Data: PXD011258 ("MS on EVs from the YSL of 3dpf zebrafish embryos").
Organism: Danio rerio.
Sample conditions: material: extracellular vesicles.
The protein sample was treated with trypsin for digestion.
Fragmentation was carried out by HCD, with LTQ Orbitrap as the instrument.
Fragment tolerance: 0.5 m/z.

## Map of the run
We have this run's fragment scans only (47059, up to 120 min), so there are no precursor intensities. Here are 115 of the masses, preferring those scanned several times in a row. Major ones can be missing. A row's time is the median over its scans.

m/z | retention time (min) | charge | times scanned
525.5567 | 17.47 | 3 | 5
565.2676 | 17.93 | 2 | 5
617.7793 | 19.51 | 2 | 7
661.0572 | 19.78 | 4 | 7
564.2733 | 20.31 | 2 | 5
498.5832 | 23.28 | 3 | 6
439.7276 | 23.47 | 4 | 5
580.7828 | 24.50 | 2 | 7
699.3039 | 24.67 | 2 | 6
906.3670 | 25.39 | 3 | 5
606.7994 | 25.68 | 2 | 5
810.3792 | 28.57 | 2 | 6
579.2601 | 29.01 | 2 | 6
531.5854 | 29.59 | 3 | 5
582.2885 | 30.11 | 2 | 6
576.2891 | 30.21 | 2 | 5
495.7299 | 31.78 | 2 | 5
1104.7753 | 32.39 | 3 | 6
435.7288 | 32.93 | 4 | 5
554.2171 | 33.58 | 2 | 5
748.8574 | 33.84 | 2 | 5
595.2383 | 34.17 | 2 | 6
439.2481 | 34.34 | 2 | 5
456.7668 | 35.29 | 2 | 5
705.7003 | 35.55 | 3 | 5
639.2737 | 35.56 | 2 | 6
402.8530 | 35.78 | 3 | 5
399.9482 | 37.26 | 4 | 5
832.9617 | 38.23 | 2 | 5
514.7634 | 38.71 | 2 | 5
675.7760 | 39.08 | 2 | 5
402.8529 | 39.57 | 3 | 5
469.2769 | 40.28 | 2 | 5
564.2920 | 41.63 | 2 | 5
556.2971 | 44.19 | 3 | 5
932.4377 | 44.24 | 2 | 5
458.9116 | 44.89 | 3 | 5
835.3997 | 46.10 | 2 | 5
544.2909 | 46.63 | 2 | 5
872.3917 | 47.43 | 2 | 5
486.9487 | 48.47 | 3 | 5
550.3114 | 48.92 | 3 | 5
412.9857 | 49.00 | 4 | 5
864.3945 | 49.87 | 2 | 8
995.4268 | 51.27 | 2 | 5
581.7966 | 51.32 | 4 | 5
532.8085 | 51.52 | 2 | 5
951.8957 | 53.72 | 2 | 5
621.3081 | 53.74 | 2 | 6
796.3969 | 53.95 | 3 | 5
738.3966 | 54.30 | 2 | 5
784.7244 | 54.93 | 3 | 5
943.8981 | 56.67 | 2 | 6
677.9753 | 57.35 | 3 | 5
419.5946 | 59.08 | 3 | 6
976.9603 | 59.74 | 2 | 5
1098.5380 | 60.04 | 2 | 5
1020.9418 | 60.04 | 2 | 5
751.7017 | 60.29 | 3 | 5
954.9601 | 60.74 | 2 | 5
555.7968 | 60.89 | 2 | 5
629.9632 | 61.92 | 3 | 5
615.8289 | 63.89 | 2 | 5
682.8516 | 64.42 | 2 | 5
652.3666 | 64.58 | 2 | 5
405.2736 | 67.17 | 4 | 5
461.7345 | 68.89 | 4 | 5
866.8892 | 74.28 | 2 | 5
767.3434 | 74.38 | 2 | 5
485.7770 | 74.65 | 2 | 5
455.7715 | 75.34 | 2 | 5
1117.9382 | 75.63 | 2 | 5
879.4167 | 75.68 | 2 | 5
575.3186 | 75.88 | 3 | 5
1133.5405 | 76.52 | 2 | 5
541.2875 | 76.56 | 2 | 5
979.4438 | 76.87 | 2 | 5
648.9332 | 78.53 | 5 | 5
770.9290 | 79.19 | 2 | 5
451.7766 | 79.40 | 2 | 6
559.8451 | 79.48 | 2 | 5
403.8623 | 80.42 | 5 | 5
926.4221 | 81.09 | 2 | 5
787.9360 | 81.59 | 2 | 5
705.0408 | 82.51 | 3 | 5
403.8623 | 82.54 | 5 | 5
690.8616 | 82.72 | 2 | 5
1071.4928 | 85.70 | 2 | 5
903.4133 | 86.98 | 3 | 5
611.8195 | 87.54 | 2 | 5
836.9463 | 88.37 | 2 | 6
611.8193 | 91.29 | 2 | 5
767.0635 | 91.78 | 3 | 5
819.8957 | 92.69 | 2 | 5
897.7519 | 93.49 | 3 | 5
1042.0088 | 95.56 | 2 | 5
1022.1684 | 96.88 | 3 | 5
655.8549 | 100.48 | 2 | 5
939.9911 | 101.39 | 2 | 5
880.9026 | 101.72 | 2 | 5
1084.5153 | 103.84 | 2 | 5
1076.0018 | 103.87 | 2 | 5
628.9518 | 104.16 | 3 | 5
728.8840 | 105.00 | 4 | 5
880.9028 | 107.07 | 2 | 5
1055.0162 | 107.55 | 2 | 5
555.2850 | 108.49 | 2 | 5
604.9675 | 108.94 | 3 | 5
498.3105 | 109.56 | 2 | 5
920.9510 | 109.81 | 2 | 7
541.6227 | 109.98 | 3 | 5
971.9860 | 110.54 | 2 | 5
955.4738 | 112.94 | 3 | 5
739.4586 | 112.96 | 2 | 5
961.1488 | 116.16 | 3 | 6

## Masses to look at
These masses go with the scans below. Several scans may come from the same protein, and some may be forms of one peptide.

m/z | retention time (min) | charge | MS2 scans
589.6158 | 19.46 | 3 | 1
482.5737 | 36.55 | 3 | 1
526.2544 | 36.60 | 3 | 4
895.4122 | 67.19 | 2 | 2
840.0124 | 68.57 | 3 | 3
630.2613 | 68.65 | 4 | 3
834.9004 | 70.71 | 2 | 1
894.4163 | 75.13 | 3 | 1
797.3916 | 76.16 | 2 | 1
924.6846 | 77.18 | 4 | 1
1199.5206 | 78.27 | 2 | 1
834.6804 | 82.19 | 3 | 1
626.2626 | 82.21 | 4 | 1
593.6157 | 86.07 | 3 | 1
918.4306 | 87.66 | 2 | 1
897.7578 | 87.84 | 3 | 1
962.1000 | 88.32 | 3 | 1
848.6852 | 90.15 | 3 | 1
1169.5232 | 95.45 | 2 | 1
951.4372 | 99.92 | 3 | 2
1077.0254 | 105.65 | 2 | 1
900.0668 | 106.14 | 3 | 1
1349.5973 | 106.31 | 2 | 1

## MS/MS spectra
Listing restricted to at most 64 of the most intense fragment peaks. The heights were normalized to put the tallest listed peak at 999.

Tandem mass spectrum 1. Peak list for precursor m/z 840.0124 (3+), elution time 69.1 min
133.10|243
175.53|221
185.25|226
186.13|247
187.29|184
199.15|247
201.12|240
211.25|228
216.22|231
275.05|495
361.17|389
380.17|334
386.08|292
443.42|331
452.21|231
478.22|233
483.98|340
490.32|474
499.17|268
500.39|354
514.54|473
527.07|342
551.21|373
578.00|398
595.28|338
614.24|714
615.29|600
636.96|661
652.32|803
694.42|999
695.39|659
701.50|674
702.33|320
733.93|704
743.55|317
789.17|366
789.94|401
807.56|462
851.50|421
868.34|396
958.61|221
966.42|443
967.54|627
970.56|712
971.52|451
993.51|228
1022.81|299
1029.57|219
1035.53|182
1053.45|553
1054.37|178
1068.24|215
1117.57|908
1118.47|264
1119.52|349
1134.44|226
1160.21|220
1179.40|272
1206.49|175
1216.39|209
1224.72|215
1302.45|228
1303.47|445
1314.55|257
Fragment annotation: {"694.42": "y6", "1117.57": "y9", "652.32": "b5", "970.56": "y8", "701.50": "b11^2", "275.05": "b2", "490.32": "y4", "971.52": "y8 isotope", "868.34": "b7", "361.17": "y3", "551.21": "b4", "386.08": "b3-H2O", "1118.47": "y9 isotope", "1302.45": "b10", "1216.39": "y10"}
Best match: HHEFTSEC[Carbamidomethyl]C[Carbamidomethyl]NVM[Oxidation]EFGFESVR, probability 99%
From: Beta-crystallin A4 (cryba4, Q52JI7)

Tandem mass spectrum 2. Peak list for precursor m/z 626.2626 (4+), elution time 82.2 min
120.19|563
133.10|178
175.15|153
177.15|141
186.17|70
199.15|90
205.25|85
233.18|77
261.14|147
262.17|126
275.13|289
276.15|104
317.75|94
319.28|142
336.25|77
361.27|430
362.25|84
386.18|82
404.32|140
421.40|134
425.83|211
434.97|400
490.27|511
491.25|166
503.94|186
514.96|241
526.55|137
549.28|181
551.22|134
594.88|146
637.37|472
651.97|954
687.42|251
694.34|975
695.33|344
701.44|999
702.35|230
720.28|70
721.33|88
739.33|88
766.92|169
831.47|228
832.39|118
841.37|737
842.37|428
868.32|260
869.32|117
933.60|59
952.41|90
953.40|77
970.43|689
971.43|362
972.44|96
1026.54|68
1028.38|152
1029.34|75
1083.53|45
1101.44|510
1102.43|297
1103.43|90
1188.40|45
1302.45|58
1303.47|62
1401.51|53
Relative to scan 1, this peptide measures about 15.99 Da lighter. Recurring here: scan 1's b4, b7, b10, b11^2, y3, y4, y6 and y8. Moved by the same mass: that scan's y9 to 1101.44.
Fragment annotation: {"701.44": "b11^2", "694.34": "y6", "651.97": "b10^2", "841.37": "y7", "970.43": "y8", "120.19": "immonium F", "490.27": "y4", "1101.44": "y9", "637.37": "y5", "361.27": "y3", "842.37": "y7 isotope", "434.97": "b10^3 or b7^2", "971.43": "y8 isotope", "695.33": "y6 isotope", "1102.43": "y9 isotope", "275.13": "b2", "868.32": "b7", "514.96": "b8^2", "831.47": "b13^2", "766.92": "b12^2", "491.25": "y4 isotope", "175.15": "y1", "1028.38": "b8", "594.88": "b9^2", "319.28": "y5^2", "551.22": "b4", "421.40": "y7^2", "869.32": "b7 isotope", "952.41": "y8-H2O", "721.33": "b6-H2O", "739.33": "b6", "362.25": "y3 isotope", "386.18": "b3-H2O", "1029.34": "b8 isotope", "933.60": "b15^2", "1302.45": "b10", "1401.51": "b11", "1188.40": "b9", "1083.53": "y9-H2O"}
Best match: HHEFTSEC[Carbamidomethyl]C[Carbamidomethyl]NVMEFGFESVR, probability 99%
From: Beta-crystallin A4 (cryba4, Q52JI7)

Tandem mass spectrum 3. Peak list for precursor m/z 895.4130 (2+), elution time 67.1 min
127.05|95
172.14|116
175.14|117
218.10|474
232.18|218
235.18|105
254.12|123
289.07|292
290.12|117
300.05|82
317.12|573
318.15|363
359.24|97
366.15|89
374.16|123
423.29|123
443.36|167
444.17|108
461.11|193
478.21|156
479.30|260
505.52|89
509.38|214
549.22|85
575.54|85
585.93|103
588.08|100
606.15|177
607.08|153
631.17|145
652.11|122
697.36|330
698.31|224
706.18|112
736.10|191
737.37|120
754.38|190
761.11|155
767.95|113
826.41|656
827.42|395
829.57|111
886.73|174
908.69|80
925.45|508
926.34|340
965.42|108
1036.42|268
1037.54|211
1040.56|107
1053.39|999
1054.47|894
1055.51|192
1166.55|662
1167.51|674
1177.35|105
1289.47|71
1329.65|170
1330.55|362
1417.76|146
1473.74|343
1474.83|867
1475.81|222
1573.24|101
Fragment annotation: {"1053.39": "y9", "1166.55": "y10", "826.41": "y7", "317.12": "b3", "925.45": "y8", "218.10": "b2", "827.42": "y7 isotope", "1473.74": "y13", "926.34": "y8 isotope", "697.36": "y6", "289.07": "a3", "232.18": "y2", "509.38": "y4", "461.11": "b5", "886.73": "precursor-H2O^2", "1329.65": "y11", "374.16": "b4", "737.37": "b7", "175.14": "y1"}
Best match: C[Carbamidomethyl]GVGSYIQVESTNYGR, probability 99%
From: Uncharacterized protein LOC449685 precursor (im:6908808, Q1RM63)

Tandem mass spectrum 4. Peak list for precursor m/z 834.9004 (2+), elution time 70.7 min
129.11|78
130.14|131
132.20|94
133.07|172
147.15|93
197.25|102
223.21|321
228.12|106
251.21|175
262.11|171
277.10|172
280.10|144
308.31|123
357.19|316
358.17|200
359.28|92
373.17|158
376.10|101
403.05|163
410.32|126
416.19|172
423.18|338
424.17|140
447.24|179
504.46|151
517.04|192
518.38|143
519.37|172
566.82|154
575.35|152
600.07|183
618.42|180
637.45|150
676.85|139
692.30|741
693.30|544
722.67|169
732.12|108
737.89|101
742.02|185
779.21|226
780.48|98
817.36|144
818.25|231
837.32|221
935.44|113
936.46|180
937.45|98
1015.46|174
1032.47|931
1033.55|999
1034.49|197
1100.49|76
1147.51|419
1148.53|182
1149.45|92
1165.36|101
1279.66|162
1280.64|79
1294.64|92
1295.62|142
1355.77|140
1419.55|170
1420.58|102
Fragment annotation: {"1032.47": "y10", "692.30": "y6", "1147.51": "y11", "357.19": "b3-H2O", "779.21": "y7", "517.04": "y10^2", "1148.53": "y11 isotope", "1015.46": "y10-NH3", "637.45": "b5", "935.44": "y9", "147.15": "y1", "1294.64": "y12", "129.11": "y1-H2O"}
Best match: LTC[Carbamidomethyl]FDPVGSPPSTYK, probability 99%
From: F11 receptor, tandem duplicate 1 isoform X1 (f11r.1, A0AC58JHH1)

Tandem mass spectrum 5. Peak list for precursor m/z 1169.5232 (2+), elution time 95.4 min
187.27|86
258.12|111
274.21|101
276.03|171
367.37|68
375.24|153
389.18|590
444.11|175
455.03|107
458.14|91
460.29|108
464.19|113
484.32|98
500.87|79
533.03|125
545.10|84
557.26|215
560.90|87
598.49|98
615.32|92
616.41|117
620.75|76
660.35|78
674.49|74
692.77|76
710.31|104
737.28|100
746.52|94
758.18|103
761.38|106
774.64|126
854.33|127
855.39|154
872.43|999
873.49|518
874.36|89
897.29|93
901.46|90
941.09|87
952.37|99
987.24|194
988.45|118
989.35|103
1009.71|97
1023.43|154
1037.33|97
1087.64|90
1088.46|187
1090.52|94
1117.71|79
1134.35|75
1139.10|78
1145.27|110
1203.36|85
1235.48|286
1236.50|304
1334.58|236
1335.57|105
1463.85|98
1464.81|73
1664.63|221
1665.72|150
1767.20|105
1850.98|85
Fragment annotation: {"872.43": "y7", "389.18": "b3", "873.49": "y7 isotope", "1235.48": "y10", "1334.58": "y11", "1664.63": "y14", "557.26": "b5-H2O", "987.24": "y8 or b9-NH3", "1088.46": "y9", "855.39": "y7-NH3", "1665.72": "y14 isotope", "854.33": "y7-H2O", "460.29": "a4", "761.38": "b7", "1335.57": "y11 isotope", "274.21": "b2", "1463.85": "y12", "615.32": "y5", "1850.98": "y16", "674.49": "b6", "1464.81": "y12 isotope"}
Best match: IC[Carbamidomethyl]DVSVSNEVFTDPC[Carbamidomethyl]FGTYK, probability 99%
From: Uncharacterized protein LOC449685 precursor (im:6908808, Q1RM63)

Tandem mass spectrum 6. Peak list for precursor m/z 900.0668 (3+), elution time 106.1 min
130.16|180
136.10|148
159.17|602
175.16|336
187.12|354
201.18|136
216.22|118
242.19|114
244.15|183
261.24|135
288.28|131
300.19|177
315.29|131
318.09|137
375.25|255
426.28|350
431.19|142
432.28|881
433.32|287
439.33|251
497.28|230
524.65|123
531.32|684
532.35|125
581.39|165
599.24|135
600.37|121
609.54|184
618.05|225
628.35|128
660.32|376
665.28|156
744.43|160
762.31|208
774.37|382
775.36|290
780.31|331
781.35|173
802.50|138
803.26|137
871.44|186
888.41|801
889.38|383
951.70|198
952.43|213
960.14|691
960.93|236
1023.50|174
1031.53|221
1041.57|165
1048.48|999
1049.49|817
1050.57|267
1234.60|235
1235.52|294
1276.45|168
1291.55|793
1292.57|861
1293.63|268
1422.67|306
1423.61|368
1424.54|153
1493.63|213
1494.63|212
Fragment annotation: {"1048.48": "y9", "432.28": "y4", "1049.49": "y9 isotope", "888.41": "y8", "1291.55": "y11", "960.14": "y17^2", "531.32": "y5", "159.17": "immonium W", "889.38": "y8 isotope", "774.37": "y7", "660.32": "y6", "187.12": "b2", "175.16": "y1", "780.31": "b7", "1422.67": "y12", "433.32": "y4 isotope", "375.25": "y3", "439.33": "b8^2", "1234.60": "y10", "618.05": "y10^2", "1031.53": "y9-NH3", "1493.63": "y13", "1494.63": "y13 isotope", "762.31": "b7-H2O", "871.44": "y8-NH3", "300.19": "b3", "781.35": "b7 isotope", "1276.45": "b12", "1041.57": "y18^2", "136.10": "immonium Y", "802.50": "y14-H2O^2", "599.24": "b6-H2O", "288.28": "y2", "532.35": "y5 isotope", "524.65": "y9^2"}
Best match: GELSDDYPSLQAMGWC[Carbamidomethyl]NNEVGSLR, probability 99%
From: Beta-crystallin A4 (cryba4, Q52JI7)

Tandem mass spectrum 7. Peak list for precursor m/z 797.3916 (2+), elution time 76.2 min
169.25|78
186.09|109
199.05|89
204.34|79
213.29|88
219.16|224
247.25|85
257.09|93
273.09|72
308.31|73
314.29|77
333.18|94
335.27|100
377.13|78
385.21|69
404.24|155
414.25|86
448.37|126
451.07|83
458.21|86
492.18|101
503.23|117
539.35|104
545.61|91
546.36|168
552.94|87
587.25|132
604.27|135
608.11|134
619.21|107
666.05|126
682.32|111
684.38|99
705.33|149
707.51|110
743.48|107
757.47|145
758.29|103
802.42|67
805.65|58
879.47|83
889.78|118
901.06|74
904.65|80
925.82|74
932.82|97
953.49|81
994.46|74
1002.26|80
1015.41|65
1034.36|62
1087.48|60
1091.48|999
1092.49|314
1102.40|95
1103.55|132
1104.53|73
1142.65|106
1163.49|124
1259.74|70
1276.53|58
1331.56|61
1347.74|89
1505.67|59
Fragment annotation: {"1091.48": "y10", "1092.49": "y10 isotope", "219.16": "a2", "546.36": "y10^2", "404.24": "a4", "448.37": "y4", "503.23": "b5", "707.51": "y6", "335.27": "y3", "1347.74": "y13", "414.25": "b4-H2O", "247.25": "b2", "879.47": "y8", "994.46": "y9", "1259.74": "b12", "1276.53": "y12"}
Best match: VFANAPDTAC[Carbamidomethyl]VIGMK, probability 98%
From: ATP-dependent 6-phosphofructokinase (pfklb, A0A0R4ID68)

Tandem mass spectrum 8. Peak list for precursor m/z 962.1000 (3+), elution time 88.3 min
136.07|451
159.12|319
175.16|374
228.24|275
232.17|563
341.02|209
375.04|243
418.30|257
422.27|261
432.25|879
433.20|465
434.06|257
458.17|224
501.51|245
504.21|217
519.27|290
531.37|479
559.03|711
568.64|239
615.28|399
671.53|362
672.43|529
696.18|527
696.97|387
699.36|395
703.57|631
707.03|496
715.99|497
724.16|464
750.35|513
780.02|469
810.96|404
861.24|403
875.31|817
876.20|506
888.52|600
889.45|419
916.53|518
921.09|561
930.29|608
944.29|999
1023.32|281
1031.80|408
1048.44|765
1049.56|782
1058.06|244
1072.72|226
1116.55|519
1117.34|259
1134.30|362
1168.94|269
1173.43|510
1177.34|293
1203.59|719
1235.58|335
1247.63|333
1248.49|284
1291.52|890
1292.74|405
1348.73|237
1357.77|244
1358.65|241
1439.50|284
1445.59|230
Compared with scan 6, the neutral mass is about 186.10 Da heavier. Recurring here: that scan's y1, y3, y4, y5, y8, y9 and y11.
Fragment annotation: {"1291.52": "y11", "432.25": "y4", "1049.56": "y18^2", "1048.44": "y9", "888.52": "y8", "672.43": "b6", "1116.55": "b10-H2O", "531.37": "y5", "724.16": "b13^2", "136.07": "immonium Y", "889.45": "y8 isotope", "175.16": "y1", "1247.63": "b11", "159.12": "immonium W", "1177.34": "b20^2", "1248.49": "b11 isotope", "228.24": "b2", "1168.94": "b20-H2O^2 or b20-NH3^2", "1357.77": "y24^2", "375.04": "y3", "1348.73": "y24-H2O^2"}
Best match: [Acetyl]-KGELSDDYPSLQAM[Oxidation]GWC[Carbamidomethyl]NNEVGSLR, probability 65%; else something unlisted, probability 35%
From: Beta-crystallin A4 (cryba4, Q52JI7), if the peptide is right

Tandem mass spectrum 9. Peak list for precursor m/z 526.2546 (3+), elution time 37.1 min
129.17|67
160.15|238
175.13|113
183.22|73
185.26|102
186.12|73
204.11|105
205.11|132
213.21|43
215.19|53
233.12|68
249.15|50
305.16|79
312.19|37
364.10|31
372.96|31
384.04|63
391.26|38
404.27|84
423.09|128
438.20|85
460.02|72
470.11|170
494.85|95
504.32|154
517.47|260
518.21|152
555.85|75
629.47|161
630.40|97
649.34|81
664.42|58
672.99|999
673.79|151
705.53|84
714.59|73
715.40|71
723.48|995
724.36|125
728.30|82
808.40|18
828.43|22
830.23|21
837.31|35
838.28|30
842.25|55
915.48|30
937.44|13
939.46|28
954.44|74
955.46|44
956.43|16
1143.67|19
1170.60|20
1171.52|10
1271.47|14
Fragment annotation: {"672.99": "y11^2", "723.48": "y12^2", "629.47": "y10^2", "205.11": "a2", "175.13": "y1", "555.85": "y9^2", "954.44": "y8", "714.59": "y12-H2O^2", "233.12": "b2", "215.19": "b2-H2O", "955.46": "y8 isotope", "312.19": "y2", "372.96": "y6^2"}
Best match: MTSFRPISC[Carbamidomethyl]ANHR, probability 99%
From: Beta-crystallin A4 (cryba4, Q52JI7)

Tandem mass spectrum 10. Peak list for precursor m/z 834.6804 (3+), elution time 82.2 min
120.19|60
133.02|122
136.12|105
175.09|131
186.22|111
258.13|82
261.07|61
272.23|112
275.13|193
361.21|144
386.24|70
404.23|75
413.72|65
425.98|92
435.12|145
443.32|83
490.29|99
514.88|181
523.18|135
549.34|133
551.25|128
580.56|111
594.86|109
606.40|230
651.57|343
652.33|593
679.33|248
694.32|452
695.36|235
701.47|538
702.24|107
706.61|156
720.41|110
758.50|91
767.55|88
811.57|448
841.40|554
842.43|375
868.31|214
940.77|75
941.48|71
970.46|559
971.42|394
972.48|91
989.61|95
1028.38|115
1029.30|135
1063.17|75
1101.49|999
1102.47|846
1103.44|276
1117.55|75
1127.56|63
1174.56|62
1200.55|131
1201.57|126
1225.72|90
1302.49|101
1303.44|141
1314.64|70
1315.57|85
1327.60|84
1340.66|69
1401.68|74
Same neutral mass as scan 2, at another charge and at about the same time. Shared peaks include that scan's b11^2, y1, y3, y4, y6, y7, y8 and y9.
Fragment annotation: {"1101.49": "y9", "1102.47": "y9 isotope", "970.46": "y8", "841.40": "y7", "701.47": "b11^2", "694.32": "y6", "971.42": "y8 isotope", "842.43": "y7 isotope", "651.57": "b10^2", "695.36": "y6 isotope", "868.31": "b7", "275.13": "b2", "514.88": "b8^2", "435.12": "b10^3 or b7^2", "361.21": "y3", "523.18": "a4", "1200.55": "y10", "175.09": "y1", "551.25": "b4", "1028.38": "b8", "594.86": "b9^2", "1302.49": "b10", "490.29": "y4", "404.23": "b3", "1401.68": "b11", "386.24": "b3-H2O", "1314.64": "y11", "120.19": "immonium F"}
Best match: HHEFTSEC[Carbamidomethyl]C[Carbamidomethyl]NVMEFGFESVR, probability 99%
From: Beta-crystallin A4 (cryba4, Q52JI7)

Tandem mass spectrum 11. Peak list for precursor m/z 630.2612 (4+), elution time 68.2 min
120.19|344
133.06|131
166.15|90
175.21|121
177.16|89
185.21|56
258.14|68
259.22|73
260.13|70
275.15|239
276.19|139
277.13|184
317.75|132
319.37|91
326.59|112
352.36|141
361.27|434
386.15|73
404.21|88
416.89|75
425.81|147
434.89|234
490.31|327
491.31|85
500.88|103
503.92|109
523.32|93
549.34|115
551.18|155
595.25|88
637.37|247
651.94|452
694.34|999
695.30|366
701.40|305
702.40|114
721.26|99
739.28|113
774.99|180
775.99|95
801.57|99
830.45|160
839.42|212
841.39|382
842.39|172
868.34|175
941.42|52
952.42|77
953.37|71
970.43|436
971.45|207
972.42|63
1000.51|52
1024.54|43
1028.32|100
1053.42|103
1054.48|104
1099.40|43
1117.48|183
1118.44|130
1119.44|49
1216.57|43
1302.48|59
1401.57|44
The same neutral mass as scan 1, at another charge. Shared peaks include scan 1's b10, b11^2, y3, y4, y6, y8, y9 and y10.
Fragment annotation: {"694.34": "y6", "651.94": "b10^2", "970.43": "y8", "361.27": "y3", "841.39": "y7", "695.30": "y6 isotope", "120.19": "immonium F", "490.31": "y4", "701.40": "b11^2", "637.37": "y5", "275.15": "b2", "434.89": "b7^2 or b10^3", "839.42": "b13^2", "971.45": "y8 isotope", "1117.48": "y9", "774.99": "b12^2", "868.34": "b7", "842.39": "y7 isotope", "830.45": "b13-H2O^2", "551.18": "b4", "1118.44": "y9 isotope", "175.21": "y1", "739.28": "b6", "326.59": "b5^2", "1028.32": "b8", "721.26": "b6-H2O", "319.37": "y5^2", "404.21": "b3", "491.31": "y4 isotope", "952.42": "y8-H2O", "386.15": "b3-H2O", "1302.48": "b10", "941.42": "b15^2", "1401.57": "b11", "1099.40": "y9-H2O", "1216.57": "y10"}
Best match: HHEFTSEC[Carbamidomethyl]C[Carbamidomethyl]NVM[Oxidation]EFGFESVR, probability 99%
From: Beta-crystallin A4 (cryba4, Q52JI7)

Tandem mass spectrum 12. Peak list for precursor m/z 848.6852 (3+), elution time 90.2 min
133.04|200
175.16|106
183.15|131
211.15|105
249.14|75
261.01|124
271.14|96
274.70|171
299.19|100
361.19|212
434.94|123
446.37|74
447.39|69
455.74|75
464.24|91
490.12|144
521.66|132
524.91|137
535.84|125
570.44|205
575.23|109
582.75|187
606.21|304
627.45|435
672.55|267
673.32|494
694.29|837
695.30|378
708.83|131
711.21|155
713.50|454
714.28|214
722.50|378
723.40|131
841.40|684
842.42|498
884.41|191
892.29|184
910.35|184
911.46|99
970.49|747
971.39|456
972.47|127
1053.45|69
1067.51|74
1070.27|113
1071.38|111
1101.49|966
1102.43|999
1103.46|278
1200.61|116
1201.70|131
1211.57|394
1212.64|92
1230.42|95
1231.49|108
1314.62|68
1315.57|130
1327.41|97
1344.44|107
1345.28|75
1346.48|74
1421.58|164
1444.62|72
Fragment annotation: -
Best match: no reliable match

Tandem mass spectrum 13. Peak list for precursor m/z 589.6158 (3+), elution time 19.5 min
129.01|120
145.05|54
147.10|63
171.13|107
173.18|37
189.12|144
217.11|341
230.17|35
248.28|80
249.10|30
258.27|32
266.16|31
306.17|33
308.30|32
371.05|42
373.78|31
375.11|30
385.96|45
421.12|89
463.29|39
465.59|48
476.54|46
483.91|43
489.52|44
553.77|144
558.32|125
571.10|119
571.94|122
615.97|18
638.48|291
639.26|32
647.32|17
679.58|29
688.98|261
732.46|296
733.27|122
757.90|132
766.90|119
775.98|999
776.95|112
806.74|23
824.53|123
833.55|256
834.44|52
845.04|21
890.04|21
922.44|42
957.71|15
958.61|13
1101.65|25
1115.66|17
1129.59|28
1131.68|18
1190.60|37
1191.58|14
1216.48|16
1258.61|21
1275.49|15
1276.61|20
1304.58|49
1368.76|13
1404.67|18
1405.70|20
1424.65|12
Fragment annotation: {"775.98": "y15^2", "217.11": "b2", "732.46": "y14^2", "638.48": "y12^2", "688.98": "y13^2", "833.55": "y16^2", "189.12": "a2", "558.32": "y11^2 or y5-H2O", "824.53": "y16-H2O^2", "129.01": "y1-H2O", "766.90": "y15-H2O^2", "248.28": "y2", "147.10": "y1", "489.52": "y4", "230.17": "y2-H2O", "1258.61": "y12-NH3", "1115.66": "y11", "957.71": "y9"}
Best match: TDSSTC[Carbamidomethyl]SAGRPASQLTK, probability 99%
From: Uncharacterized protein LOC449685 precursor (im:6908808, Q1RM63)

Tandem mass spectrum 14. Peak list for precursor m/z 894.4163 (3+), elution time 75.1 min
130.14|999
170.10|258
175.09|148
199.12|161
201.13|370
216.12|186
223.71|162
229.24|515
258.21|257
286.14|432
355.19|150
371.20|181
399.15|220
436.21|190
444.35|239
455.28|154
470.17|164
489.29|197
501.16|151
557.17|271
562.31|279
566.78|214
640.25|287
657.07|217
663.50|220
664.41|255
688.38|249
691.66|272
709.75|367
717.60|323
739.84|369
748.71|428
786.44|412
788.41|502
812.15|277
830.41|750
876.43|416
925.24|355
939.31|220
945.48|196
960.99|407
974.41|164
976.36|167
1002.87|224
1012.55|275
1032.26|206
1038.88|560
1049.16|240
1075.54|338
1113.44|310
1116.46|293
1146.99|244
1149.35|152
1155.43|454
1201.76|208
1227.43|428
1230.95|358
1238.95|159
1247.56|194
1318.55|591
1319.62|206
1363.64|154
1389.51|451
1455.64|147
Fragment annotation: {"1318.55": "b12", "229.24": "b2", "1155.43": "y19^2", "1227.43": "y21^2", "786.44": "y13^2", "960.99": "y16^2", "201.13": "a2", "717.60": "y12^2", "1113.44": "y9", "444.35": "b5", "663.50": "y5", "399.15": "y3-H2O", "1319.62": "b12 isotope", "1247.56": "b11", "455.28": "y11^3", "1363.64": "y11", "355.19": "b4-H2O", "175.09": "y1"}
Best match: VESGAW[Dioxidation]VGYEHASYQGHQFVLER, probability 85%; else something unlisted, probability 15%
From: Beta-crystallin A4 (cryba4, Q52JI7)

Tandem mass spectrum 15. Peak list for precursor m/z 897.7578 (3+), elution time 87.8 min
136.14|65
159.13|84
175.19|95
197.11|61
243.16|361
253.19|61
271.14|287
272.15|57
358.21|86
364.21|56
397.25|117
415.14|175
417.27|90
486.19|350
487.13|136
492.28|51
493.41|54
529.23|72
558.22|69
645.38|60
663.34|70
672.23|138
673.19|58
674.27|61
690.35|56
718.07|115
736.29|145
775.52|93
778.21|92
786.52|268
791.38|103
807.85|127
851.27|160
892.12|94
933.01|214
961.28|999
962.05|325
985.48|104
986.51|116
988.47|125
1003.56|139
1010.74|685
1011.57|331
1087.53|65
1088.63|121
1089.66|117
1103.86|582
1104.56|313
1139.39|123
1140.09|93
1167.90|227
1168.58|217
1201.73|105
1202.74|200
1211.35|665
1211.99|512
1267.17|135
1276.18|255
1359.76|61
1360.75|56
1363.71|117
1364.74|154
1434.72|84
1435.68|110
Against scan 14, this peptide measures about 10.02 Da heavier. The peaks in common include scan 14's y1, y5, y11, y12^2, y13^2 and y16^2.
Fragment annotation: {"961.28": "y16^2", "1010.74": "y17^2", "1211.35": "y21^2", "1103.86": "y18^2", "243.16": "a2", "486.19": "b5", "271.14": "b2", "786.52": "y13^2", "1167.90": "y20^2", "415.14": "b4", "736.29": "y18^3", "672.23": "b6", "487.13": "b5 isotope", "807.85": "y21^3", "1139.39": "y19^2", "1088.63": "b19^2", "1363.71": "y11", "718.07": "y12^2", "985.48": "y8", "791.38": "y6", "175.19": "y1", "417.27": "y3", "358.21": "b3", "1434.72": "y12", "159.13": "immonium W", "663.34": "y5", "253.19": "b2-H2O", "645.38": "y5-H2O", "673.19": "b6 isotope", "493.41": "y8^2"}
Best match: [Acetyl]-VESGAWVGYEHASYQGHQFVLER, probability 90%
From: Beta-crystallin A4 (cryba4, Q52JI7)

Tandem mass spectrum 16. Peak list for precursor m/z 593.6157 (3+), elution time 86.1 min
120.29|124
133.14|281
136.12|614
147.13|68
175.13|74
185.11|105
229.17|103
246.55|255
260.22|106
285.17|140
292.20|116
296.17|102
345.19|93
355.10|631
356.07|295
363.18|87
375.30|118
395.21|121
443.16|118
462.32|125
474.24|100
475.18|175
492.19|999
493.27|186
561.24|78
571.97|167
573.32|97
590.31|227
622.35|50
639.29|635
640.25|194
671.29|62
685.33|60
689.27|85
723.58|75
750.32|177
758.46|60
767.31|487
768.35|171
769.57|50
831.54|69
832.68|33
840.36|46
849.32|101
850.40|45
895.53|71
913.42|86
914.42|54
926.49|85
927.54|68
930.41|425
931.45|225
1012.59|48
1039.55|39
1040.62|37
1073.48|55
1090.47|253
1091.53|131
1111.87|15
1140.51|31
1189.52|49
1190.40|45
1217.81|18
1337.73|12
Fragment annotation: {"492.19": "y4", "639.29": "y5", "355.10": "b4-NH3", "136.12": "immonium Y", "767.31": "y6", "930.41": "y7", "246.55": "y4^2", "1090.47": "y8", "590.31": "b6", "931.45": "y7 isotope", "640.25": "y5 isotope", "493.27": "y4 isotope", "750.32": "y6-NH3", "475.18": "y4-NH3", "768.35": "y6 isotope", "1091.53": "y8 isotope", "395.21": "y3", "443.16": "b5", "849.32": "b8", "474.24": "y4-H2O", "573.32": "b6-NH3", "345.19": "b7^2", "913.42": "y7-NH3", "689.27": "b7", "175.13": "y1", "671.29": "b7-H2O", "1073.48": "y8-NH3", "914.42": "y7-NH3 isotope", "622.35": "y5-NH3", "1189.52": "y9", "1012.59": "b9", "840.36": "y14^2", "850.40": "b8 isotope", "1190.40": "y9 isotope", "1140.51": "b10"}
Best match: VQSGAFVC[Carbamidomethyl]YQFPGYR, probability 99%
From: Beta-crystallin A4 (cryba4, Q52JI7)

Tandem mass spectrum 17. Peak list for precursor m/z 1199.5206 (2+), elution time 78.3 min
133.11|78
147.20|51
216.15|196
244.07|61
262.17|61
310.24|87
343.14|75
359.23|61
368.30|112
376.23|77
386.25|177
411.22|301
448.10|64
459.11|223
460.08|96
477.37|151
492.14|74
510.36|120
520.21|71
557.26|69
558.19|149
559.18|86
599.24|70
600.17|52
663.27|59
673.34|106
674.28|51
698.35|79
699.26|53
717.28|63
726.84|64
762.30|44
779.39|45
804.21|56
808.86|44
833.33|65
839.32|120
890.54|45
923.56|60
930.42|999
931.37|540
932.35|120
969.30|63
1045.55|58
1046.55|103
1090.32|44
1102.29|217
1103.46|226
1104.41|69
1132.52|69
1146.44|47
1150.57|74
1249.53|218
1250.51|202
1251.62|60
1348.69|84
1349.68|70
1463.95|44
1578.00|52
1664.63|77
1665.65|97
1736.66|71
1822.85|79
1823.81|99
Fragment annotation: {"930.42": "y7", "931.37": "y7 isotope", "411.22": "y3", "459.11": "b4-H2O", "1249.53": "y10", "1250.51": "y10 isotope", "216.15": "b2", "477.37": "b4", "558.19": "b5-H2O", "510.36": "y4", "673.34": "y5", "1823.81": "y16 isotope", "1665.65": "y14 isotope", "310.24": "y2", "1348.69": "y11", "1822.85": "y16", "376.23": "b3", "1664.63": "y14", "1349.68": "y11 isotope", "1132.52": "b11-NH3", "833.33": "y6", "717.28": "b7-NH3", "359.23": "b3-NH3", "663.27": "b6", "1045.55": "y8", "804.21": "b8-NH3", "674.28": "y5 isotope", "147.20": "y1"}
Best match: NTC[Carbamidomethyl]TVSASNDVFGDPC[Carbamidomethyl]YVTYK, probability 99%
From: Uncharacterized protein LOC449685 precursor (im:6908808, Q1RM63)

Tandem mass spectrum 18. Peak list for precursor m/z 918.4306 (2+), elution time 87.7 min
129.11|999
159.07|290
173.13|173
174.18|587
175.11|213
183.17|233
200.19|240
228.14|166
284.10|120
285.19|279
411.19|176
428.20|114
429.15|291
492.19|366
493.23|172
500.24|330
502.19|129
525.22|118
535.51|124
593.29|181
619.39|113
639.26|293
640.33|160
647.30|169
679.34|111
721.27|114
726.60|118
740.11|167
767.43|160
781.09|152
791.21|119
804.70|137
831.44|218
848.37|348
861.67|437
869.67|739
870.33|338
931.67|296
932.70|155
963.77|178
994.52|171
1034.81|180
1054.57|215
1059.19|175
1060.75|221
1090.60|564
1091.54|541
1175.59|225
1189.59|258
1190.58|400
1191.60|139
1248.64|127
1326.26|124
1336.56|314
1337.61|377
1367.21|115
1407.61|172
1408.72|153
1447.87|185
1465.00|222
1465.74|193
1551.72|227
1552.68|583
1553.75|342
Relative to scan 16, this peptide measures about 57.02 Da heavier. Shared peaks include that scan's y4, y5, y6, y8 and y9. Moved by the same mass: scan 16's b5 to 500.24, b6 to 647.30.
Fragment annotation: {"129.11": "a1", "1090.60": "y8", "492.19": "y4", "500.24": "b5", "1336.56": "y10", "639.26": "y5", "429.15": "b4", "285.19": "b2", "1189.59": "y9", "1551.72": "y13", "411.19": "b4-H2O", "1407.61": "y11", "647.30": "b6", "767.43": "y6", "640.33": "y5 isotope", "1408.72": "y11 isotope", "619.39": "a6"}
Best match: [Carbamidomethyl]-VQSGAFVC[Carbamidomethyl]YQFPGYR, probability 70%; else something unlisted, probability 30%
From: Beta-crystallin A4 (cryba4, Q52JI7), if the peptide is right

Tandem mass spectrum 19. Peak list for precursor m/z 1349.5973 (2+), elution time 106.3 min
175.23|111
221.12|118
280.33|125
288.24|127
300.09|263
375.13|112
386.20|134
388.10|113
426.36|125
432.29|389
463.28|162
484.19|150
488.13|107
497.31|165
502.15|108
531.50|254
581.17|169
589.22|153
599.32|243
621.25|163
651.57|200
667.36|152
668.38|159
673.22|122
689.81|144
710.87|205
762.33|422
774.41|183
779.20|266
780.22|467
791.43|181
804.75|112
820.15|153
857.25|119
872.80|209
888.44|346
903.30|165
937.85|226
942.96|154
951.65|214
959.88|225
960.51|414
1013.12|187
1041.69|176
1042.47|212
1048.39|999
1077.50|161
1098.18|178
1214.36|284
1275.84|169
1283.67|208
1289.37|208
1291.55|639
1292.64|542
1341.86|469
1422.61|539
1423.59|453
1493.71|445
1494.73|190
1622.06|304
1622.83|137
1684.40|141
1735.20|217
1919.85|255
Same neutral mass as scan 6, in a different charge state and at about the same time. The peaks in common include scan 6's y7, y8, y9, y11, y12, y13, y17^2 and y18^2.
Fragment annotation: {"1048.39": "y9", "1291.55": "y11", "1292.64": "y11 isotope", "1422.61": "y12", "780.22": "b7", "1423.59": "y12 isotope", "1493.71": "y13", "762.33": "b7-H2O", "432.29": "y4", "888.44": "y8", "1622.06": "y14", "300.09": "b3", "531.50": "y5", "599.32": "b6-H2O", "959.88": "y17^2", "1494.73": "y13 isotope", "774.41": "y7", "1041.69": "y18^2", "1077.50": "b10", "589.22": "a6", "484.19": "b5-H2O", "288.24": "y2", "375.13": "y3", "175.23": "y1", "502.15": "b5"}
Best match: GELSDDYPSLQAMGWC[Carbamidomethyl]NNEVGSLR, probability 99%
From: Beta-crystallin A4 (cryba4, Q52JI7)

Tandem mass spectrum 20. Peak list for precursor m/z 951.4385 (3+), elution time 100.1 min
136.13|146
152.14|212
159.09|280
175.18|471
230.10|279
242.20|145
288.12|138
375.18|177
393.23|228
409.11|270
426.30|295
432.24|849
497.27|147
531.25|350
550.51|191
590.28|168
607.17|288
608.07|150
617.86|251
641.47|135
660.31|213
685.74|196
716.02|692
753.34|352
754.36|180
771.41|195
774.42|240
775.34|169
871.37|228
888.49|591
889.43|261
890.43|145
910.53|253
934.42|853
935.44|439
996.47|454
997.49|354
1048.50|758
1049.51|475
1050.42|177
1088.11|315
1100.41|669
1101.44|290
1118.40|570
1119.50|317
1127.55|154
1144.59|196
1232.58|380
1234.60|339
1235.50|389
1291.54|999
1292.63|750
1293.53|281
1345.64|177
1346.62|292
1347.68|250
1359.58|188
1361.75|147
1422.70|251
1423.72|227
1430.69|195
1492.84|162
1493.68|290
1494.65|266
Compared with scan 19, this peptide measures about 154.11 Da heavier. Shared peaks include scan 19's y4, y5, y7, y8, y9, y11, y12 and y13. Shifted by that mass: that scan's b7 to 934.42 (b8 here).
Fragment annotation: {"1291.54": "y11", "934.42": "b8", "432.24": "y4", "1048.50": "y9", "1292.63": "y11 isotope", "716.02": "b13^2", "888.49": "y8", "1118.40": "b10", "1049.51": "y9 isotope", "175.18": "y1", "935.44": "b8 isotope", "753.34": "b7-H2O", "531.25": "y5", "1234.60": "y10", "1119.50": "b10 isotope", "1088.11": "b19-H2O^2", "426.30": "a4", "1493.68": "y13", "159.09": "immonium W", "1494.65": "y13 isotope", "889.43": "y8 isotope", "1422.70": "y12", "617.86": "y10^2", "774.42": "y7", "871.37": "y8-NH3", "1423.72": "y12 isotope", "660.31": "y6", "771.41": "b7", "1430.69": "b13", "1359.58": "b12", "375.18": "y3", "136.13": "immonium Y", "288.12": "y2"}
Best match: [Delta:H(2)C(2)]-KGELSDDYPSLQAMGWC[Carbamidomethyl]NNEVGSLR, probability 75%; else something unlisted, probability 25%
From: Beta-crystallin A4 (cryba4, Q52JI7), if the peptide is right

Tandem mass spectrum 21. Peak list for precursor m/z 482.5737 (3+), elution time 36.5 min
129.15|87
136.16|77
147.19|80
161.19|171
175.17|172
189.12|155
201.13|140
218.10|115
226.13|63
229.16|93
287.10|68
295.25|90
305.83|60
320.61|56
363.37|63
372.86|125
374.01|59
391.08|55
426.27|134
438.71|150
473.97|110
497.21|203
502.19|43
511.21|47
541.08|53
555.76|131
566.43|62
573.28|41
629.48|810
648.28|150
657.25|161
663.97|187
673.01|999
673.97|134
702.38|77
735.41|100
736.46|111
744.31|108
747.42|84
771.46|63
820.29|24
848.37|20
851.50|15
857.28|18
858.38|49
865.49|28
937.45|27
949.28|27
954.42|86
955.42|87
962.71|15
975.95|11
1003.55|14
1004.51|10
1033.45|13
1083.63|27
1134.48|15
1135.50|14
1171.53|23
Relative to scan 9, this peptide measures about 131.04 Da lighter. Recurring here: scan 9's y1, y6^2, y8, y9^2, y10^2 and y11^2.
Fragment annotation: {"673.01": "y11^2", "629.48": "y10^2", "497.21": "y4", "663.97": "y11-H2O^2", "175.17": "y1", "657.25": "y5", "189.12": "b2", "426.27": "y3", "555.76": "y9^2", "372.86": "y6^2", "744.31": "y6", "295.25": "b5^2", "954.42": "y8", "702.38": "b6", "771.46": "b7-H2O", "511.21": "b9^2", "937.45": "y8-NH3", "1134.48": "b10"}
Best match: TSFRPISC[Carbamidomethyl]ANHR, probability 99%
From: Beta-crystallin A4 (cryba4, Q52JI7)

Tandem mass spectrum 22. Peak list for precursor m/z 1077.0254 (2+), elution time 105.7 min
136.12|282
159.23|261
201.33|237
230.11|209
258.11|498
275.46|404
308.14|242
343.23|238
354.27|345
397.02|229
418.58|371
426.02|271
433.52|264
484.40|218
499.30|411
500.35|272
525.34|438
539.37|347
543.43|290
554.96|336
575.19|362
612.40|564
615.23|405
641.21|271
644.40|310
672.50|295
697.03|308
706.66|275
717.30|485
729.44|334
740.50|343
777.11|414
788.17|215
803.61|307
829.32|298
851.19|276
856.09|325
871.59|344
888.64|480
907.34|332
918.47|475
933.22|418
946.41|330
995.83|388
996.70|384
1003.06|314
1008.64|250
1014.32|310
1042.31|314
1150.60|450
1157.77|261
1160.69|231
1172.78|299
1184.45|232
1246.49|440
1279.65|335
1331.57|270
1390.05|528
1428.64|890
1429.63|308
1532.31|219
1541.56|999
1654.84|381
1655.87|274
Fragment annotation: {"1541.56": "y13", "1428.64": "y12", "612.40": "b6", "258.11": "b3", "499.30": "b5", "1654.84": "y14", "1014.32": "y8", "1429.63": "y12 isotope", "136.12": "immonium Y", "851.19": "y7", "1655.87": "y14 isotope", "1008.64": "b10-H2O", "343.23": "a4", "1184.45": "y10", "230.11": "a3"}
Best match: ISGLQLIDEGLYEC[Carbamidomethyl]ESQAK, probability 99%
From: V-set and immunoglobulin domain-containing protein 10 (vsig10, B0CLX4)

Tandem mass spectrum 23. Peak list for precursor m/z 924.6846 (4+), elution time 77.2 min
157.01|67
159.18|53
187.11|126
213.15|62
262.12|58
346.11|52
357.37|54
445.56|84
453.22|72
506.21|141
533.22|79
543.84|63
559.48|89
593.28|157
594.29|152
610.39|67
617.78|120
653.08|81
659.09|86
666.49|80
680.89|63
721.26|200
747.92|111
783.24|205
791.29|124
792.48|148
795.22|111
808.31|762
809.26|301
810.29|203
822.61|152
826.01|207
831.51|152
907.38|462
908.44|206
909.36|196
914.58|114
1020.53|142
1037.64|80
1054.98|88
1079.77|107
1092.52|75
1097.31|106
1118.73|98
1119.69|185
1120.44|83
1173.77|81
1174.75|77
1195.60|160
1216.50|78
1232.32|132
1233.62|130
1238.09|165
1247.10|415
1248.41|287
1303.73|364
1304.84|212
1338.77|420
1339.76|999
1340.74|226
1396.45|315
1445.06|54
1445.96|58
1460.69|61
Fragment annotation: {"808.31": "y7", "907.38": "y8", "1338.77": "b24^2", "809.26": "y7 isotope", "908.44": "y8 isotope", "721.26": "y6", "593.28": "y5", "831.51": "b22^3", "1020.53": "y9", "506.21": "y4", "1232.32": "y22^2", "1233.62": "b11", "187.11": "a2", "791.29": "y7-NH3", "617.78": "b11^2", "1118.73": "y20^2", "533.22": "b5", "1216.50": "b11-NH3", "157.01": "y1-H2O", "1460.69": "b13", "1445.06": "b26^2", "346.11": "y3"}
Best match: ITC[Carbamidomethyl]SAGRPFNEVQYTNC[Carbamidomethyl]HTPSALAIVSQSC[Carbamidomethyl]NGR, probability 90%
From: Uncharacterized protein LOC449685 precursor (im:6908808, Q1RM63)

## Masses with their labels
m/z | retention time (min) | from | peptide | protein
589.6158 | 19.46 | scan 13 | TDSSTC[Carbamidomethyl]SAGRPASQLTK | Uncharacterized protein LOC449685 precursor (Q1RM63)
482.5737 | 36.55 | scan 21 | TSFRPISC[Carbamidomethyl]ANHR | cryba4
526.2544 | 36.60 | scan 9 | MTSFRPISC[Carbamidomethyl]ANHR | cryba4
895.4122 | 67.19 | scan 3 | C[Carbamidomethyl]GVGSYIQVESTNYGR | Uncharacterized protein LOC449685 precursor (Q1RM63)
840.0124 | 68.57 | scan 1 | HHEFTSEC[Carbamidomethyl]C[Carbamidomethyl]NVM[Oxidation]EFGFESVR | cryba4
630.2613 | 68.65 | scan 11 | HHEFTSEC[Carbamidomethyl]C[Carbamidomethyl]NVM[Oxidation]EFGFESVR | cryba4
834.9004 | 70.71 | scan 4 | LTC[Carbamidomethyl]FDPVGSPPSTYK | f11r.1
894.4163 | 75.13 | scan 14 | VESGAW[Dioxidation]VGYEHASYQGHQFVLER | cryba4
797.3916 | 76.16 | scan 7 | VFANAPDTAC[Carbamidomethyl]VIGMK | pfklb
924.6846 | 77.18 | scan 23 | ITC[Carbamidomethyl]SAGRPFNEVQYTNC[Carbamidomethyl]HTPSALAIVSQSC[Carbamidomethyl]NGR | Uncharacterized protein LOC449685 precursor (Q1RM63)
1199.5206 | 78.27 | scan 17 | NTC[Carbamidomethyl]TVSASNDVFGDPC[Carbamidomethyl]YVTYK | Uncharacterized protein LOC449685 precursor (Q1RM63)
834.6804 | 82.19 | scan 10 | HHEFTSEC[Carbamidomethyl]C[Carbamidomethyl]NVMEFGFESVR | cryba4
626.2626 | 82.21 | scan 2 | HHEFTSEC[Carbamidomethyl]C[Carbamidomethyl]NVMEFGFESVR | cryba4
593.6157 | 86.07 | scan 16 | VQSGAFVC[Carbamidomethyl]YQFPGYR | cryba4
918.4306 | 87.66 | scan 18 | [Carbamidomethyl]-VQSGAFVC[Carbamidomethyl]YQFPGYR (uncertain) | cryba4, if the peptide is right
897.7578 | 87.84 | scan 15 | [Acetyl]-VESGAWVGYEHASYQGHQFVLER | cryba4
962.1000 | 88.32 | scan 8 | [Acetyl]-KGELSDDYPSLQAM[Oxidation]GWC[Carbamidomethyl]NNEVGSLR (uncertain) | cryba4, if the peptide is right
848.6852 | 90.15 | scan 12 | not assigned | -
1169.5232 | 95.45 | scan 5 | IC[Carbamidomethyl]DVSVSNEVFTDPC[Carbamidomethyl]FGTYK | Uncharacterized protein LOC449685 precursor (Q1RM63)
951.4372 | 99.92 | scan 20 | [Delta:H(2)C(2)]-KGELSDDYPSLQAMGWC[Carbamidomethyl]NNEVGSLR (uncertain) | cryba4, if the peptide is right
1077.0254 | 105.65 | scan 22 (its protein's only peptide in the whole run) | ISGLQLIDEGLYEC[Carbamidomethyl]ESQAK | vsig10 (rests on one peptide)
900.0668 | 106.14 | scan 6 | GELSDDYPSLQAMGWC[Carbamidomethyl]NNEVGSLR | cryba4
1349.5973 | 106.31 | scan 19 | GELSDDYPSLQAMGWC[Carbamidomethyl]NNEVGSLR | cryba4

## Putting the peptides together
- Scans 1, 2, 6, 9, 10, 11, 14, 15, 16, 19 and 21: 6 peptides of Beta-crystallin A4 (cryba4, Q52JI7). These scans cover residues 26-45, 49-71, 91-103 and 120-158 of its 196 residues. Scans 8, 18 and 20 may belong here too.
- Scans 3, 5, 13, 17 and 23: 5 peptides of Uncharacterized protein LOC449685 precursor (im:6908808, Q1RM63). These scans cover residues 54-86, 88-107, 135-167 and 187-207 of its 222 residues.